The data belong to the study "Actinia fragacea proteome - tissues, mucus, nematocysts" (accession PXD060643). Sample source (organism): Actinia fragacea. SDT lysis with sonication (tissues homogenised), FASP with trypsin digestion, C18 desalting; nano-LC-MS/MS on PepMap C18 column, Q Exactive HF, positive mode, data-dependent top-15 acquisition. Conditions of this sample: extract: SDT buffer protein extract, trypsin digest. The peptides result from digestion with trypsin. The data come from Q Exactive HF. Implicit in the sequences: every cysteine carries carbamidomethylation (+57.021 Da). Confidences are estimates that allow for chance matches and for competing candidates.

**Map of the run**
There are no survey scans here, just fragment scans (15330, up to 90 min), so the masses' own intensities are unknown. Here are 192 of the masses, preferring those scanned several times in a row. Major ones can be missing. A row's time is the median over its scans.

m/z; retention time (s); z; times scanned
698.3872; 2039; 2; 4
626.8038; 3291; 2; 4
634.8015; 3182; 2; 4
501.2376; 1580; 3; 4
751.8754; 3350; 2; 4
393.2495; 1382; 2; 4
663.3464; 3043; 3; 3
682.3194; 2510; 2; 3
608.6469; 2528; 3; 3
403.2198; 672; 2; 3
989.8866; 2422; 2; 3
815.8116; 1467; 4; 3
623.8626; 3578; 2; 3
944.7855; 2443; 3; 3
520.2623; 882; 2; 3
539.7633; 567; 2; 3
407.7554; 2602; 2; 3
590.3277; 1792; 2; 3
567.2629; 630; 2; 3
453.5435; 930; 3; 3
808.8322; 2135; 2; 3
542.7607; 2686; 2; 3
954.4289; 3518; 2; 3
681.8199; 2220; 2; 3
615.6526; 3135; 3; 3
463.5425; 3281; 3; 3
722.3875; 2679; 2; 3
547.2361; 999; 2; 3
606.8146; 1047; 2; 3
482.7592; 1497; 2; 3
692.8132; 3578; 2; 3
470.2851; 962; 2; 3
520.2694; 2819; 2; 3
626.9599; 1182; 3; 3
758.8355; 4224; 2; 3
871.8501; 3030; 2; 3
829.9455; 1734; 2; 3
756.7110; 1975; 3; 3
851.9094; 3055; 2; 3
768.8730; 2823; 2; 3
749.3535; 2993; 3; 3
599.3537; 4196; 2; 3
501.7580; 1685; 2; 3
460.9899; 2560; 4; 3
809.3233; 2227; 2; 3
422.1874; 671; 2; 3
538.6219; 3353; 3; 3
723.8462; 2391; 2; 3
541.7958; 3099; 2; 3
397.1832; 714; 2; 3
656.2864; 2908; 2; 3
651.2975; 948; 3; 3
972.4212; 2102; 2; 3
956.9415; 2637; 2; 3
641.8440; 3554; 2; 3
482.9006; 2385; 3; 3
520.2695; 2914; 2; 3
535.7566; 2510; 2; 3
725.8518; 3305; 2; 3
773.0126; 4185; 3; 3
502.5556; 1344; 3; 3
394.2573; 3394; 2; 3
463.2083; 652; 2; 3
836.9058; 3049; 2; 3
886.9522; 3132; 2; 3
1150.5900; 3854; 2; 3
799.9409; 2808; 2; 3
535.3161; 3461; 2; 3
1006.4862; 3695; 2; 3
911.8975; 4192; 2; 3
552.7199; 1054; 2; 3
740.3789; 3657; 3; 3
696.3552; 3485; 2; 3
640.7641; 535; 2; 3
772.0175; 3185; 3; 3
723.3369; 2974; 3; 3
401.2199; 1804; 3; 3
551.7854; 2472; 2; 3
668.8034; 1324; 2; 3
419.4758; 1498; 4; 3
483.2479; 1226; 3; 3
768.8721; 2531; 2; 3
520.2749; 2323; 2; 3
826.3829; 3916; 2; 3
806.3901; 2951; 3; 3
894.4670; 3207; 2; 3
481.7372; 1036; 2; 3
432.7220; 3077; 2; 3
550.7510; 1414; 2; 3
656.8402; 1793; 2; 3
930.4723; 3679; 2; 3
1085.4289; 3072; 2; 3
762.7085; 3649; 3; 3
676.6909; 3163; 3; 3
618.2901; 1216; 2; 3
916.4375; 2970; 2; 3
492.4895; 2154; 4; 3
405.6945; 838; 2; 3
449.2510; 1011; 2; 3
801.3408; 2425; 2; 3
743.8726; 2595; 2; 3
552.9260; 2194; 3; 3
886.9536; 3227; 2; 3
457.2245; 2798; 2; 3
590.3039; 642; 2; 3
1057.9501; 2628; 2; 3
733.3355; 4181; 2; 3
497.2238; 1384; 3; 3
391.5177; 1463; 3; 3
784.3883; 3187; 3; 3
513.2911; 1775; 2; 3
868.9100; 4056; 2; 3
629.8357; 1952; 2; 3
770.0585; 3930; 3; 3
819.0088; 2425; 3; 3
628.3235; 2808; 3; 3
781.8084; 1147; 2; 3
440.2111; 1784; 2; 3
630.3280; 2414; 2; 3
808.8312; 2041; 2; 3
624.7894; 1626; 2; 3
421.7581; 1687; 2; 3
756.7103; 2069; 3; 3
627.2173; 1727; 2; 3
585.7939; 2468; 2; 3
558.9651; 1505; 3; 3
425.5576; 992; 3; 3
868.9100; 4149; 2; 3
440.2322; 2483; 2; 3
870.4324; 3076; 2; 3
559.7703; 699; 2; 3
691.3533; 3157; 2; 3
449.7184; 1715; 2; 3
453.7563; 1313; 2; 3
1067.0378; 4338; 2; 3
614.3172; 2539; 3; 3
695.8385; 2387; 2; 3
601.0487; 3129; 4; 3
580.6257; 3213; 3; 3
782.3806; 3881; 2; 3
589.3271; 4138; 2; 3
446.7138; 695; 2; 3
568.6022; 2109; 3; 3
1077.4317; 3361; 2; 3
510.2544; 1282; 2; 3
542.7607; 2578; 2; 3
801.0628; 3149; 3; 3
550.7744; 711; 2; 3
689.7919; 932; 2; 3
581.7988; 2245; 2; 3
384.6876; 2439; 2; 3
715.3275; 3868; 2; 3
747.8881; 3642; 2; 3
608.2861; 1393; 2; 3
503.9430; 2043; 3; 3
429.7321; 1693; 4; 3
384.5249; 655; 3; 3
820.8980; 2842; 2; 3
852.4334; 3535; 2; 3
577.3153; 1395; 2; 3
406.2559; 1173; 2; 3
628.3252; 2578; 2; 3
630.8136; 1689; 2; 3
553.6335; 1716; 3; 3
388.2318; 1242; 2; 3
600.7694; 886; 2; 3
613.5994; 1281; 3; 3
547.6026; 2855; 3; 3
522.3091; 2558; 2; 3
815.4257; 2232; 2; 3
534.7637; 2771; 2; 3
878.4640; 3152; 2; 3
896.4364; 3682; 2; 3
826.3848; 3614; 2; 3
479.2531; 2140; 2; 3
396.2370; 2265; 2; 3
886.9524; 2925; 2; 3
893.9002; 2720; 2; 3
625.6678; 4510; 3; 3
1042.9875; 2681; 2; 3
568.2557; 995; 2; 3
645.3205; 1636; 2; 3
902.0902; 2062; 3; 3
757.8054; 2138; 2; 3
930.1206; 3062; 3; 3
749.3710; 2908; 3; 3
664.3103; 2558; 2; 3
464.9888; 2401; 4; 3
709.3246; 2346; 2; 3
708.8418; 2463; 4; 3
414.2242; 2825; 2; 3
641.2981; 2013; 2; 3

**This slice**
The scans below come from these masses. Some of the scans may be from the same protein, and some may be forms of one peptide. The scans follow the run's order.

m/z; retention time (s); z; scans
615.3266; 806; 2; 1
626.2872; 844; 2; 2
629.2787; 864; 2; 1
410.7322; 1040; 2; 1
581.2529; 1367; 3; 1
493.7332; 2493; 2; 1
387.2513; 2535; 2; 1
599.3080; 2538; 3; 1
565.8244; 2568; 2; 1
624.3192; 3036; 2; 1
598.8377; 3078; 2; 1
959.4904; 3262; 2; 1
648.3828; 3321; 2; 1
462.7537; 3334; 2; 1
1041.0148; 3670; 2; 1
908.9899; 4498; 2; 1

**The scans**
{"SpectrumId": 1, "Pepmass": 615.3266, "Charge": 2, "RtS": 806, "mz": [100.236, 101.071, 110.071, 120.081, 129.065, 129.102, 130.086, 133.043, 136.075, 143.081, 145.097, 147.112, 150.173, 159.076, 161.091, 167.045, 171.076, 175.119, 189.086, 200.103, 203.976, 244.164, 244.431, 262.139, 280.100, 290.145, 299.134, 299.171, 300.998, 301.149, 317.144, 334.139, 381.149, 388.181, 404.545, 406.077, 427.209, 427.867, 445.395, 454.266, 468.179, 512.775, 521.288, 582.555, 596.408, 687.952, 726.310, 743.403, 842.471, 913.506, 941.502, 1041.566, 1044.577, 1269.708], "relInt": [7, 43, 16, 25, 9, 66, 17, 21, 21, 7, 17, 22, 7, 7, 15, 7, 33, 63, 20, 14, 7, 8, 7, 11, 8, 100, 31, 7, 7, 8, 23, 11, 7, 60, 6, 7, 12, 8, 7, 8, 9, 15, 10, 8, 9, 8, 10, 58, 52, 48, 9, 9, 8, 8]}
Peak annotations: 175.119 y(1); 290.145 y(2); 743.403 y(6); 842.471 y(7); 913.506 y(8); 1041.566 y(9); 521.288 y(9)^2+; 189.086 b(2); 317.144 b(3); 388.181 b(4); 512.775 y(9)-NH3^2+; 171.076 b(2)-H2O; 299.134 b(3)-H2O; 299.171 b(6)-H2O^2+; 161.091 a(2); 200.103 int QA; 301.149 int TQA; 454.266 int KPLD; 101.071 imm(Q)
Possible peptides:
  STQAVKPLDDR | 99%

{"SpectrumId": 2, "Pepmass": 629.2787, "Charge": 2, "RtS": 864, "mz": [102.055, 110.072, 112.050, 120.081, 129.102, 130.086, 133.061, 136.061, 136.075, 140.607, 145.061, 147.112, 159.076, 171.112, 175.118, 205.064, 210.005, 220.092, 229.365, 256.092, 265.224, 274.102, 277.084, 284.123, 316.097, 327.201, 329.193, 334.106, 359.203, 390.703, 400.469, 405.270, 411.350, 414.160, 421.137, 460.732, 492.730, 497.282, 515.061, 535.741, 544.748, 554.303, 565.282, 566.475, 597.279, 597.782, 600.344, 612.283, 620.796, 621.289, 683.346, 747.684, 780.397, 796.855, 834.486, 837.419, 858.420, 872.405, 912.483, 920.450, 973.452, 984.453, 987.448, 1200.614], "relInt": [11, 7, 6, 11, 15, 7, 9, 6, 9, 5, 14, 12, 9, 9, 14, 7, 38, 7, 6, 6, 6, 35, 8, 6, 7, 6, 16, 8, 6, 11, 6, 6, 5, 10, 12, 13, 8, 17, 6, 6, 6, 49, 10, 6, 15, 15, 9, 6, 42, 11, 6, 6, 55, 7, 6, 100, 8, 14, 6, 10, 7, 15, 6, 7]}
Peak annotations: 175.118 y(1); 329.193 y(3); 497.282 y(5); 554.303 y(6); 683.346 y(7); 780.397 y(8); 390.703 y(8)^2+; 837.419 y(9); 984.453 y(10); 492.730 y(10)^2+; 145.061 b(2); 274.102 b(3); 421.137 b(4); 920.450 y(10)-CH4SO; 460.732 y(10)-CH4SO^2+; 256.092 b(3)-H2O; 414.160 b(5)-CH4SO; 597.279 precursor-CH4SO^2+; 205.064 int M(+15.99)G; 277.084 int EM(+15.99); 284.123 int GPE; 316.097 int GEM(+15.99)-H2O; 334.106 int GEM(+15.99); 102.055 imm(E); 597.782 precursor-CH4SO^2+ 13C
Possible peptides:
  SGEM(+15.99)GPEGPAGPR | 99%

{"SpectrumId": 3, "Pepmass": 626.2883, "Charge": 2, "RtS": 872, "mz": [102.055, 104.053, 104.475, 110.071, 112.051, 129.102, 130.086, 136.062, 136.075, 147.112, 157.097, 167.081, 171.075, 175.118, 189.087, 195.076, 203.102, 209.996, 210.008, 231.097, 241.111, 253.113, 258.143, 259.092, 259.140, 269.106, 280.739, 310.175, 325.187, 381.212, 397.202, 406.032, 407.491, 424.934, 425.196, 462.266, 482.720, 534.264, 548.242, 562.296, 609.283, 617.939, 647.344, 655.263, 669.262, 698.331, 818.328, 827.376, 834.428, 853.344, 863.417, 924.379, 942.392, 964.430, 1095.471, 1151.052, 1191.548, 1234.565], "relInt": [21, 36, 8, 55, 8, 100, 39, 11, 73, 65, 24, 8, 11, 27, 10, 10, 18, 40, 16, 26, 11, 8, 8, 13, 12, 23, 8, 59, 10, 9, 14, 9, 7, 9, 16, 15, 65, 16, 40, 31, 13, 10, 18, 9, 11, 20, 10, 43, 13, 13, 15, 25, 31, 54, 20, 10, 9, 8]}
Peak annotations: 147.112 y(1); 310.175 y(2); 381.212 y(3); 698.331 y(6); 827.376 y(7); 964.430 y(8); 482.720 y(8)^2+; 1095.471 y(9); 548.242 y(9)^2+; 157.097 b(2); 425.196 b(4); 669.262 b(6); 942.392 b(9); 130.086 y(1)-NH3; 853.344 b(8)-H2O; 924.379 b(9)-H2O; 129.102 a(2); 397.202 a(4); 203.102 int TT; 241.111 int MH-CO; 269.106 int MH; 102.055 imm(E); 104.053 imm(M); 110.071 imm(H); 136.075 imm(Y)
Possible peptides:
  GVMHEDTTAYK | 99%

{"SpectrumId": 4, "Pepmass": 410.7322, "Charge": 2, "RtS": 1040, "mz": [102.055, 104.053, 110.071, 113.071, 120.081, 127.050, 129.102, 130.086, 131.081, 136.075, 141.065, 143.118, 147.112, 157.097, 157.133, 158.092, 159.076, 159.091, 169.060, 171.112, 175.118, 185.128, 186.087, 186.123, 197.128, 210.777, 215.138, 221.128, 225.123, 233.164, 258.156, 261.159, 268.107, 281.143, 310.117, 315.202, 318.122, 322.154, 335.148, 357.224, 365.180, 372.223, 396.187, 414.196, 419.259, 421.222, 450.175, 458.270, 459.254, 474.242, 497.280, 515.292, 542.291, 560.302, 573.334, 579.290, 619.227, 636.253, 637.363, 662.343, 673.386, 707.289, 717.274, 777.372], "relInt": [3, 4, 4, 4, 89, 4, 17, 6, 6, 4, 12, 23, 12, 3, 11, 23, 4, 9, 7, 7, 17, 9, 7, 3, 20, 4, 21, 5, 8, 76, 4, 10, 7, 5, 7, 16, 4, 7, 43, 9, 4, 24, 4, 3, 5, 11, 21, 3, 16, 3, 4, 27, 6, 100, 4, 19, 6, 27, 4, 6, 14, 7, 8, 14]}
Peak annotations: 147.112 y(1); 315.202 y(3); 372.223 y(4); 459.254 y(5); 560.302 y(6); 673.386 y(7); 261.159 b(2); 129.102 y(1)-H2O; 130.086 y(1)-NH3; 221.128 y(5)-H2O^2+; 542.291 y(6)-H2O; 233.164 a(2); 197.128 int IT-H2O; 215.138 int IT; 120.081 imm(F)
Possible peptides:
  FITSGPAK | 99%

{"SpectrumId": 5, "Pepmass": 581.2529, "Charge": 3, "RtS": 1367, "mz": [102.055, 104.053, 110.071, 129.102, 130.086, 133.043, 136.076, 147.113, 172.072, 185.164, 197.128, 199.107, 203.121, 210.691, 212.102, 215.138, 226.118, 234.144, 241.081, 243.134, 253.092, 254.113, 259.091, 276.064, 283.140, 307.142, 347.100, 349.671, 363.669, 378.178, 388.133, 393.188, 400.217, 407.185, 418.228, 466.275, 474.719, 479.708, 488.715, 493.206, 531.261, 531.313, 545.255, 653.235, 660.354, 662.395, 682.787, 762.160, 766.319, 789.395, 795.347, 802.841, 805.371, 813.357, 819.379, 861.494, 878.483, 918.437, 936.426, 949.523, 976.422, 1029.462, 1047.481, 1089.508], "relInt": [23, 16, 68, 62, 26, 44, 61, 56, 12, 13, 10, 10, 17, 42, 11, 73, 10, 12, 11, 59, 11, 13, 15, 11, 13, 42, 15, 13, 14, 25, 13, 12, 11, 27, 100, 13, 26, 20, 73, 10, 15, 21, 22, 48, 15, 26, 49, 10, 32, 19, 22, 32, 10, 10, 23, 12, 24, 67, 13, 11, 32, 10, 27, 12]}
Peak annotations: 147.113 y(1); 307.142 y(2); 378.178 y(3); 493.206 y(4); 653.235 y(5); 766.319 y(6); 802.841 y(13)^2+; 253.092 b(2); 363.669 b(6)^2+; 813.357 b(7); 407.185 b(7)^2+; 976.422 b(8); 488.715 b(8)^2+; 1089.508 b(9); 545.255 b(9)^2+; 682.787 b(11)^2+; 129.102 y(1)-H2O; 130.086 y(1)-NH3; 795.347 b(7)-H2O; 479.708 b(8)-H2O^2+; 276.064 int CD; 347.100 int CDA; 110.071 imm(H); 133.043 imm(C(cam)); 136.076 imm(Y)
Possible peptides:
  HDRPGYSYICDACK | 99%

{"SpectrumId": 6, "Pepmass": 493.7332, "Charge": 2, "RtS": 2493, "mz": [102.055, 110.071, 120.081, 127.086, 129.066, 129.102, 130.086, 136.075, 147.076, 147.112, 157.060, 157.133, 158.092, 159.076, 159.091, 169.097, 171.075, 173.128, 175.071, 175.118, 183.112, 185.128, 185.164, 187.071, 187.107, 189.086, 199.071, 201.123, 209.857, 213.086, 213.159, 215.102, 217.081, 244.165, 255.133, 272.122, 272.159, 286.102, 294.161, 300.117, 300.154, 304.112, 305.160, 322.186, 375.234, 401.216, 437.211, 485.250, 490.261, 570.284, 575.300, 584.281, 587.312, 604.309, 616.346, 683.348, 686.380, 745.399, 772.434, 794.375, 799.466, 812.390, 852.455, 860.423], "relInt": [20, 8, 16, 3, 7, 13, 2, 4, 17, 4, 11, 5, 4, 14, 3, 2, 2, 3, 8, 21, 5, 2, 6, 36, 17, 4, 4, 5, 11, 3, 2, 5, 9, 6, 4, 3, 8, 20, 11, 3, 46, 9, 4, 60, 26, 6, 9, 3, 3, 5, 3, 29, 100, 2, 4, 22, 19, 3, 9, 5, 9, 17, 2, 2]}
Peak annotations: 175.118 y(1); 322.186 y(2); 437.211 y(3); 584.281 y(4); 683.348 y(5); 812.390 y(6); 175.071 b(2); 304.112 b(3); 158.092 y(1)-NH3; 305.160 y(2)-NH3; 794.375 y(6)-H2O; 157.060 b(2)-H2O; 286.102 b(3)-H2O; 147.076 a(2); 102.055 imm(E); 120.081 imm(F)
Possible peptides:
  SSEVFDFR | 99%

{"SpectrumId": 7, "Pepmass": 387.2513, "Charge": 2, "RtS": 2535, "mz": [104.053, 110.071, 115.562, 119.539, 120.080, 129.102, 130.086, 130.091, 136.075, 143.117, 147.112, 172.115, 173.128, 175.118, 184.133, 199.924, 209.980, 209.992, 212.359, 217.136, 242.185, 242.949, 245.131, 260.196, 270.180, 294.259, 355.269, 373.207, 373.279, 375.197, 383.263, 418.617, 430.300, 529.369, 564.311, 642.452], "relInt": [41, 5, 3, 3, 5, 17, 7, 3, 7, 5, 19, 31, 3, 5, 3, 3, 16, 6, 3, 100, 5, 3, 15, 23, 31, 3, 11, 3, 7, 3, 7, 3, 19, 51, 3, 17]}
Peak annotations: 147.112 y(1); 260.196 y(2); 373.279 y(3); 430.300 y(4); 529.369 y(5); 642.452 y(6); 245.131 b(2); 129.102 y(1)-H2O; 130.086 y(1)-NH3; 242.185 y(2)-H2O; 355.269 y(3)-H2O; 217.136 a(2); 270.180 int IVG; 383.263 int IVGI; 104.053 imm(M)
Possible peptides:
  MIVGILK | 99%

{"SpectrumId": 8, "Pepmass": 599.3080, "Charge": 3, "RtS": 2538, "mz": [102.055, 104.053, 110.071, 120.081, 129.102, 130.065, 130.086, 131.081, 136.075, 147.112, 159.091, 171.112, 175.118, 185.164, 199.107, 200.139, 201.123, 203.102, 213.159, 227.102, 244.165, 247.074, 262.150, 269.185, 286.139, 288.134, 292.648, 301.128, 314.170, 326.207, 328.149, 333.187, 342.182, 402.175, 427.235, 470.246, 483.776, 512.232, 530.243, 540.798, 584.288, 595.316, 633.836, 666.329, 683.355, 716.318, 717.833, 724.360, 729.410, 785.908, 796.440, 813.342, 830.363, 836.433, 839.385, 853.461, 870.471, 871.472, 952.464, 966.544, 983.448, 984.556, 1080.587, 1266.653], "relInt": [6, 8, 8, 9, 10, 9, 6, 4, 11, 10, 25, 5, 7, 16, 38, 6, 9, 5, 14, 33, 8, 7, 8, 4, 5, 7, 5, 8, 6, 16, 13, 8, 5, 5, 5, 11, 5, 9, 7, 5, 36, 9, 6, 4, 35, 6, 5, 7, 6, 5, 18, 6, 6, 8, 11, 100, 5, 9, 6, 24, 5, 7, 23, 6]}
Peak annotations: 175.118 y(1); 262.150 y(2); 333.187 y(3); 470.246 y(4); 584.288 y(5); 292.648 y(5)^2+; 683.355 y(6); 342.182 y(6)^2+; 796.440 y(7); 853.461 y(8); 427.235 y(8)^2+; 966.544 y(9); 483.776 y(9)^2+; 1080.587 y(10); 540.798 y(10)^2+; 633.836 y(11)^2+; 227.102 b(2); 328.149 b(3); 530.243 b(5); 716.318 b(6); 830.363 b(7); 666.329 y(6)-NH3; 836.433 y(8)-NH3; 512.232 b(5)-H2O; 813.342 b(7)-NH3; 983.448 b(9)-NH3; 199.107 a(2); 171.112 int IG; 185.164 int LV-CO; 203.102 int TT; 213.159 int LV; 288.134 int TW; 301.128 int WN; 402.175 int TWN; 102.055 imm(E); 110.071 imm(H); 159.091 imm(W)
Possible peptides:
  PETTTWNIGLVNHASR | 99%

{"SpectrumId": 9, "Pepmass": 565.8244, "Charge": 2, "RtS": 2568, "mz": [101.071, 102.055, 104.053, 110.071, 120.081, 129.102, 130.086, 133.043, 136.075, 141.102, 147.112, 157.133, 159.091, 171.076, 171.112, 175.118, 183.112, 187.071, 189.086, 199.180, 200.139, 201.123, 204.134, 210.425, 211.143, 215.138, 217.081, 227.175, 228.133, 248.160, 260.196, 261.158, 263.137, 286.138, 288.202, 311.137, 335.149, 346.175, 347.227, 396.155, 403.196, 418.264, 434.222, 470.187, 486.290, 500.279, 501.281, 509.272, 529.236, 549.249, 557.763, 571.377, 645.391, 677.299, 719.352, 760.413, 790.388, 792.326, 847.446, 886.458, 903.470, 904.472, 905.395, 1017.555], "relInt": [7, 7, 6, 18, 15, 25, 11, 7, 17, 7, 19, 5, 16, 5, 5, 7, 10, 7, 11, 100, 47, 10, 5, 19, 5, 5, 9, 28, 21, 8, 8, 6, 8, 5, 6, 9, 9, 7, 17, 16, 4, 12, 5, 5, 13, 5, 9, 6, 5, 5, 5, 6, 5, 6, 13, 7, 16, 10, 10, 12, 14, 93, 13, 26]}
Peak annotations: 147.112 y(1); 260.196 y(2); 347.227 y(3); 418.264 y(4); 645.391 y(6); 760.413 y(7); 847.446 y(8); 904.472 y(9); 1017.555 y(10); 227.175 b(2); 129.102 y(1)-H2O; 130.086 y(1)-NH3; 886.458 y(9)-H2O; 500.279 y(10)-H2O^2+; 199.180 a(2); 171.112 int LG; 183.112 int SL-H2O; 200.139 int NL-CO; 201.123 int SL; 228.133 int NL
Possible peptides:
  ILGSDNLASLK | 99%

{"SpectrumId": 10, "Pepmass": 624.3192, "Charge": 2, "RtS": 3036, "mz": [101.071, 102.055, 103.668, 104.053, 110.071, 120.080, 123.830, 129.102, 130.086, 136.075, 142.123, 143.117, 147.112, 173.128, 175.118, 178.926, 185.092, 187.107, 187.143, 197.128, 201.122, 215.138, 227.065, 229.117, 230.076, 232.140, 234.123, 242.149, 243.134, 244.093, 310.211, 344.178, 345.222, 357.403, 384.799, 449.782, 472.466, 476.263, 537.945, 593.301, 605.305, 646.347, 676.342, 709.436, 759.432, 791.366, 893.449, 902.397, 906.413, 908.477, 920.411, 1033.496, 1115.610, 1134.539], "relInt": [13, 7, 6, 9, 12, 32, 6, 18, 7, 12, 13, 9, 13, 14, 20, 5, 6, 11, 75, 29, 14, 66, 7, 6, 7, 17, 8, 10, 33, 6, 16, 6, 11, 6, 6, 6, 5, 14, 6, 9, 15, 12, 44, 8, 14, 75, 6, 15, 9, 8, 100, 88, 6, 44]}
Peak annotations: 175.118 y(1); 232.140 y(2); 345.222 y(3); 476.263 y(4); 605.305 y(5); 676.342 y(6); 791.366 y(7); 920.411 y(8); 1033.496 y(9); 1134.539 y(10); 215.138 b(2); 902.397 y(8)-H2O; 197.128 b(2)-H2O; 310.211 b(3)-H2O; 187.143 a(2); 243.134 int IE; 344.178 int TIE; 102.055 imm(E); 104.053 imm(M)
Possible peptides:
  ITIEDAEMLGR | 99%

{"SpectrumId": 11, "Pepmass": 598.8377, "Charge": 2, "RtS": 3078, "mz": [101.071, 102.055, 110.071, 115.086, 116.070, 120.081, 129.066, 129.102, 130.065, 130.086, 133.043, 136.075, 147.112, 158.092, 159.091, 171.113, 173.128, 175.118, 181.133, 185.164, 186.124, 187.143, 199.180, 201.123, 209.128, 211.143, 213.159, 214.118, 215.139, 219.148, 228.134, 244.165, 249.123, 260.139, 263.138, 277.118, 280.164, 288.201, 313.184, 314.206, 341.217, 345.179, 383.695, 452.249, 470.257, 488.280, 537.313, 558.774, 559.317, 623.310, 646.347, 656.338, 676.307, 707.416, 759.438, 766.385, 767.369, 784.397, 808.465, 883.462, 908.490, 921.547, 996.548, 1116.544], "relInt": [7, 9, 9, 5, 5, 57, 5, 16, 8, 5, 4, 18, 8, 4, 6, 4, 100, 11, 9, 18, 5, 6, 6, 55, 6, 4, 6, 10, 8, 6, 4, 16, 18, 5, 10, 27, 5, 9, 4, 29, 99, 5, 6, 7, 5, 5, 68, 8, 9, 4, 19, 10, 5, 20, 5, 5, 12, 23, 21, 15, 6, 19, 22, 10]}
Peak annotations: 147.112 y(1); 244.165 y(2); 341.217 y(3); 470.257 y(4); 656.338 y(5); 784.397 y(6); 883.462 y(7); 996.548 y(8); 201.123 b(2); 314.206 b(3); 129.102 y(1)-H2O; 130.086 y(1)-NH3; 452.249 y(4)-H2O; 766.385 y(6)-H2O; 767.369 y(6)-NH3; 383.695 y(6)-H2O^2+; 173.128 a(2); 185.164 int LV-CO; 213.159 int LV; 228.134 int VQ; 101.071 imm(Q); 102.055 imm(E); 159.091 imm(W)
Possible peptides:
  SILVQWEPPK | 99%

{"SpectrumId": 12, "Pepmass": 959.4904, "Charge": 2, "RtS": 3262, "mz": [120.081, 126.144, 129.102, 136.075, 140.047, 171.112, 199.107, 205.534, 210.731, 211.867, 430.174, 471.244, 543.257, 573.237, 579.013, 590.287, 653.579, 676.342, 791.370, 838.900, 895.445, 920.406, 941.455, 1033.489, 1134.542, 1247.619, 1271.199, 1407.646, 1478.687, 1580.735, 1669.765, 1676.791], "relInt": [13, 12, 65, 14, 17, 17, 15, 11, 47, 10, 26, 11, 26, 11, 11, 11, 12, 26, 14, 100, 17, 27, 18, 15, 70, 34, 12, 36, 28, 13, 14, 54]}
Against scan 10, this peptide measures about 670.34 Da heavier. Recurring here: that scan's y(6), y(7), y(8), y(9) and y(10).
Peak annotations: 676.342 y(6); 791.370 y(7); 920.406 y(8); 1033.489 y(9); 1134.542 y(10); 1247.619 y(11); 1407.646 y(12); 1478.687 y(13); 1676.791 y(15); 838.900 y(15)^2+; 895.445 y(16)^2+; 171.112 int LG; 199.107 int PT; 430.174 int PTAC; 543.257 int PTACI
Possible peptides:
  KIPTACITIEDAEMLGR | 99%

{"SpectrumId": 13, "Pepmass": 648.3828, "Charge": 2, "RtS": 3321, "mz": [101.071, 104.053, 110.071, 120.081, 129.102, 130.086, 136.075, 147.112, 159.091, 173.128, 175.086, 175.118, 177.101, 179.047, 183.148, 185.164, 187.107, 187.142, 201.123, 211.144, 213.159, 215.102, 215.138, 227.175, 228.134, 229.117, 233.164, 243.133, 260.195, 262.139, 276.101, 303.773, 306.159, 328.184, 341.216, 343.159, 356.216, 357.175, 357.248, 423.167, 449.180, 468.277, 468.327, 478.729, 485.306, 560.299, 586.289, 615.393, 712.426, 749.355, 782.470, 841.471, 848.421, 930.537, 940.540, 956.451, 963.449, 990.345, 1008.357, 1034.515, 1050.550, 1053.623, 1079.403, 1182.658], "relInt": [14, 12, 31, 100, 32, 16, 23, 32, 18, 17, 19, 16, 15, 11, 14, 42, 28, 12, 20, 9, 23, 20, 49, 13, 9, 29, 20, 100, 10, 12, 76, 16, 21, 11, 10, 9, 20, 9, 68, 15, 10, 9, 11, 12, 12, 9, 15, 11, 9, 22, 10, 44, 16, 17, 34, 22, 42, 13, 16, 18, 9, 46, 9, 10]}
Peak annotations: 147.112 y(1); 260.195 y(2); 357.248 y(3); 485.306 y(4); 712.426 y(6); 841.471 y(7); 940.540 y(8); 1053.623 y(9); 1182.658 y(10); 243.133 b(2); 356.216 b(3); 129.102 y(1)-H2O; 130.086 y(1)-NH3; 468.277 y(4)-NH3; 215.138 a(2); 343.159 int VEN; 357.175 int ENL; 101.071 imm(Q)
Possible peptides:
  LELVENLQPLK | 99%

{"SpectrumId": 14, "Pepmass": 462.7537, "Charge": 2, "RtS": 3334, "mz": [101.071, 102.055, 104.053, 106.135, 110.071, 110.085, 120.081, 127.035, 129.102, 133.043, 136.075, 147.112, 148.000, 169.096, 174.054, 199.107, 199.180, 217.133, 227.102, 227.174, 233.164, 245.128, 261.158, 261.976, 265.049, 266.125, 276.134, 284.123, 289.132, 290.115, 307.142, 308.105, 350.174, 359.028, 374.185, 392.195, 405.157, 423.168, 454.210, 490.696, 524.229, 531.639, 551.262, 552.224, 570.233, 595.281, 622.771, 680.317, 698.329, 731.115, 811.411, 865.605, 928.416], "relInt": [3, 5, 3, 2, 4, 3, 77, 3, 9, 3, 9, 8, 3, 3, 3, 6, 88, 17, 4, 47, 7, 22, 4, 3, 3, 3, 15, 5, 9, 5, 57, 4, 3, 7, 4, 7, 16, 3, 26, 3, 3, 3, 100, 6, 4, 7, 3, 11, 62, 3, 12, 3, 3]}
Peak annotations: 147.112 y(1); 307.142 y(2); 454.210 y(3); 551.262 y(4); 276.134 y(4)^2+; 698.329 y(5); 811.411 y(6); 227.174 b(2); 129.102 y(1)-H2O; 289.132 y(2)-H2O; 290.115 y(2)-NH3; 199.180 a(2); 217.133 int FP-CO; 233.164 int LF-CO; 245.128 int FP; 261.158 int LF; 308.105 int FC; 392.195 int FPF; 405.157 int PFC; 552.224 int FPFC; 120.081 imm(F); 133.043 imm(C(cam))
Possible peptides:
  ILFPFCK | 99%

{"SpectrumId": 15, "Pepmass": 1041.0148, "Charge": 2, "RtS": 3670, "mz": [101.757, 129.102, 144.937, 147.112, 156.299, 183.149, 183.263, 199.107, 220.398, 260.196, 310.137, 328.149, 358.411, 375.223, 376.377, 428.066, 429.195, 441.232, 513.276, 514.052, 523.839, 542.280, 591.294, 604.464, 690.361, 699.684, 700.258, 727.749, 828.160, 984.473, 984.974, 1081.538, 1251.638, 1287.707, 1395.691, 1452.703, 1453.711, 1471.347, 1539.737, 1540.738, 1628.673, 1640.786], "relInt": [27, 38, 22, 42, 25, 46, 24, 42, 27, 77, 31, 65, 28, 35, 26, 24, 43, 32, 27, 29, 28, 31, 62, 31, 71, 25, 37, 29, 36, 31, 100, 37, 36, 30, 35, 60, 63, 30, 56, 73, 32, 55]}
Peak annotations: 147.112 y(1); 260.196 y(2); 375.223 y(3); 591.294 y(5); 690.361 y(6); 1081.538 y(9); 1251.638 y(11); 1395.691 y(13); 1452.703 y(14); 1539.737 y(15); 1640.786 y(16); 984.473 y(19)^2+; 441.232 b(4); 542.280 b(5); 129.102 y(1)-H2O; 183.149 a(2); 199.107 int PT; 310.137 int PTE-H2O; 328.149 int PTE; 429.195 int PTET; 1453.711 y(14) 13C; 1540.738 y(15) 13C
Possible peptides:
  IPTETSGGSGLYEVVTDDIK | 99%

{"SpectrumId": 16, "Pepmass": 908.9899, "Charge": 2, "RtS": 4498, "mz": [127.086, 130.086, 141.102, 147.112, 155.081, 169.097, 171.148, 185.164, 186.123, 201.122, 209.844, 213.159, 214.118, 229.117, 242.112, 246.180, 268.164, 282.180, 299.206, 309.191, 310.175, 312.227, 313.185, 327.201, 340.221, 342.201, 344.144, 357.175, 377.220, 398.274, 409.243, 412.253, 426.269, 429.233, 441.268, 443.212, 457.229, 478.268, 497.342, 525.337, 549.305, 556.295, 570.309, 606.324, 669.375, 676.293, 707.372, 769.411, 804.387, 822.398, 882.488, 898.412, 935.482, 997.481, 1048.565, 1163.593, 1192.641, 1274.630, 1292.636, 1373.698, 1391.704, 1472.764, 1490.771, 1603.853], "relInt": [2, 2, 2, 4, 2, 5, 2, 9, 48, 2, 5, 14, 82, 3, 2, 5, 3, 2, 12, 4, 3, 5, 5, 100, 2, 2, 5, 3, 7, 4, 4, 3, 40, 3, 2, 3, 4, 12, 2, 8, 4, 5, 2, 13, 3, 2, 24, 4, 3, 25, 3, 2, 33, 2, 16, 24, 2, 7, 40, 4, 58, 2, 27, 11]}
Peak annotations: 147.112 y(1); 246.180 y(2); 377.220 y(3); 478.268 y(4); 549.305 y(5); 606.324 y(6); 707.372 y(7); 822.398 y(8); 935.482 y(9); 1048.565 y(10); 1163.593 y(11); 1292.636 y(12); 1391.704 y(13); 1490.771 y(14); 1603.853 y(15); 214.118 b(2); 327.201 b(3); 426.269 b(4); 525.337 b(5); 769.411 b(7); 882.488 b(8); 130.086 y(1)-NH3; 804.387 y(8)-H2O; 1274.630 y(12)-H2O; 1373.698 y(13)-H2O; 1472.764 y(14)-H2O; 309.191 b(3)-H2O; 310.175 b(3)-NH3; 409.243 b(4)-NH3; 186.123 a(2); 299.206 a(3); 398.274 a(4); 497.342 a(5); 185.164 int VL-CO; 201.122 int VE-CO; 213.159 int VL; 229.117 int VE; 312.227 int VLV; 342.201 int DII; 344.144 int VED; 441.268 int LVVE; 443.212 int VVED; 457.229 int VEDI
Possible peptides:
  NVLVVEDIIDTGATMVK | 99%

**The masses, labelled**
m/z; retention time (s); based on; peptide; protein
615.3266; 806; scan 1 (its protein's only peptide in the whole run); STQAVKPLDDR; Uncharacterized protein LOC116298724 (A0A6P8IBY6) (rests on one peptide)
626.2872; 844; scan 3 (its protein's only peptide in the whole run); GVMHEDTTAYK; Cholinesterase 1-like (A0A6P8H151) (rests on one peptide)
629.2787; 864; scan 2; SGEM(+15.99)GPEGPAGPR; Collagen alpha-1(I) chain-like (A0A6P8I0K1)
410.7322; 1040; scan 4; FITSGPAK; Carboxypeptidase Q (A0A6P8H8F7)
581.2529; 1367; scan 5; HDRPGYSYICDACK; Uncharacterized protein LOC116297682 (A0A6P8HZL6)
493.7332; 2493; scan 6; SSEVFDFR; Glutathione hydrolase 1 proenzyme-like (A0A6P8H4U7)
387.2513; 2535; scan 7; MIVGILK; U6 snRNA-associated Sm-like protein LSm8 (A0A6P8IX94)
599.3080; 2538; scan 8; PETTTWNIGLVNHASR; Fascin (A0A6P8I187)
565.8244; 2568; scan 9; ILGSDNLASLK; Hypoxanthine phosphoribosyltransferase (A0A6P8IJT1)
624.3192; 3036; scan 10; ITIEDAEMLGR; Carboxypeptidase Q (A0A6P8H8F7)
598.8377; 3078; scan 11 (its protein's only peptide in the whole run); SILVQWEPPK; Receptor-type tyrosine-protein phosphatase delta-like (A0A6P8J0V6) (rests on one peptide)
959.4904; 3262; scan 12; KIPTACITIEDAEMLGR; Carboxypeptidase Q (A0A6P8H8F7)
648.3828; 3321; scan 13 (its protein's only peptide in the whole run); LELVENLQPLK; Uncharacterized protein LOC116298219 isoform X1 (A0A6P8IAZ5) (rests on one peptide)
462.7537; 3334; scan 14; ILFPFCK; Uncharacterized protein LOC116302490 isoform X2 (A0A6P8IM15)
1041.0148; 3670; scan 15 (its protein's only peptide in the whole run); IPTETSGGSGLYEVVTDDIK; Uncharacterized protein LOC116288233 isoform X1 (A0A6P8H3C0) (rests on one peptide)
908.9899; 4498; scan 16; NVLVVEDIIDTGATMVK; Hypoxanthine phosphoribosyltransferase (A0A6P8IJT1)

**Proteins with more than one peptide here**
- Scans 4, 10 and 12: 3 peptides of Carboxypeptidase Q (LOC116289924, A0A6P8H8F7, Actinia tenebrosa). These scans cover residues 58-65 and 233-249 of its 476 residues.
- Scans 9 and 16: 2 peptides of Hypoxanthine phosphoribosyltransferase (LOC116301733, A0A6P8IJT1, Actinia tenebrosa). These scans cover residues 116-126 and 129-145 of its 220 residues.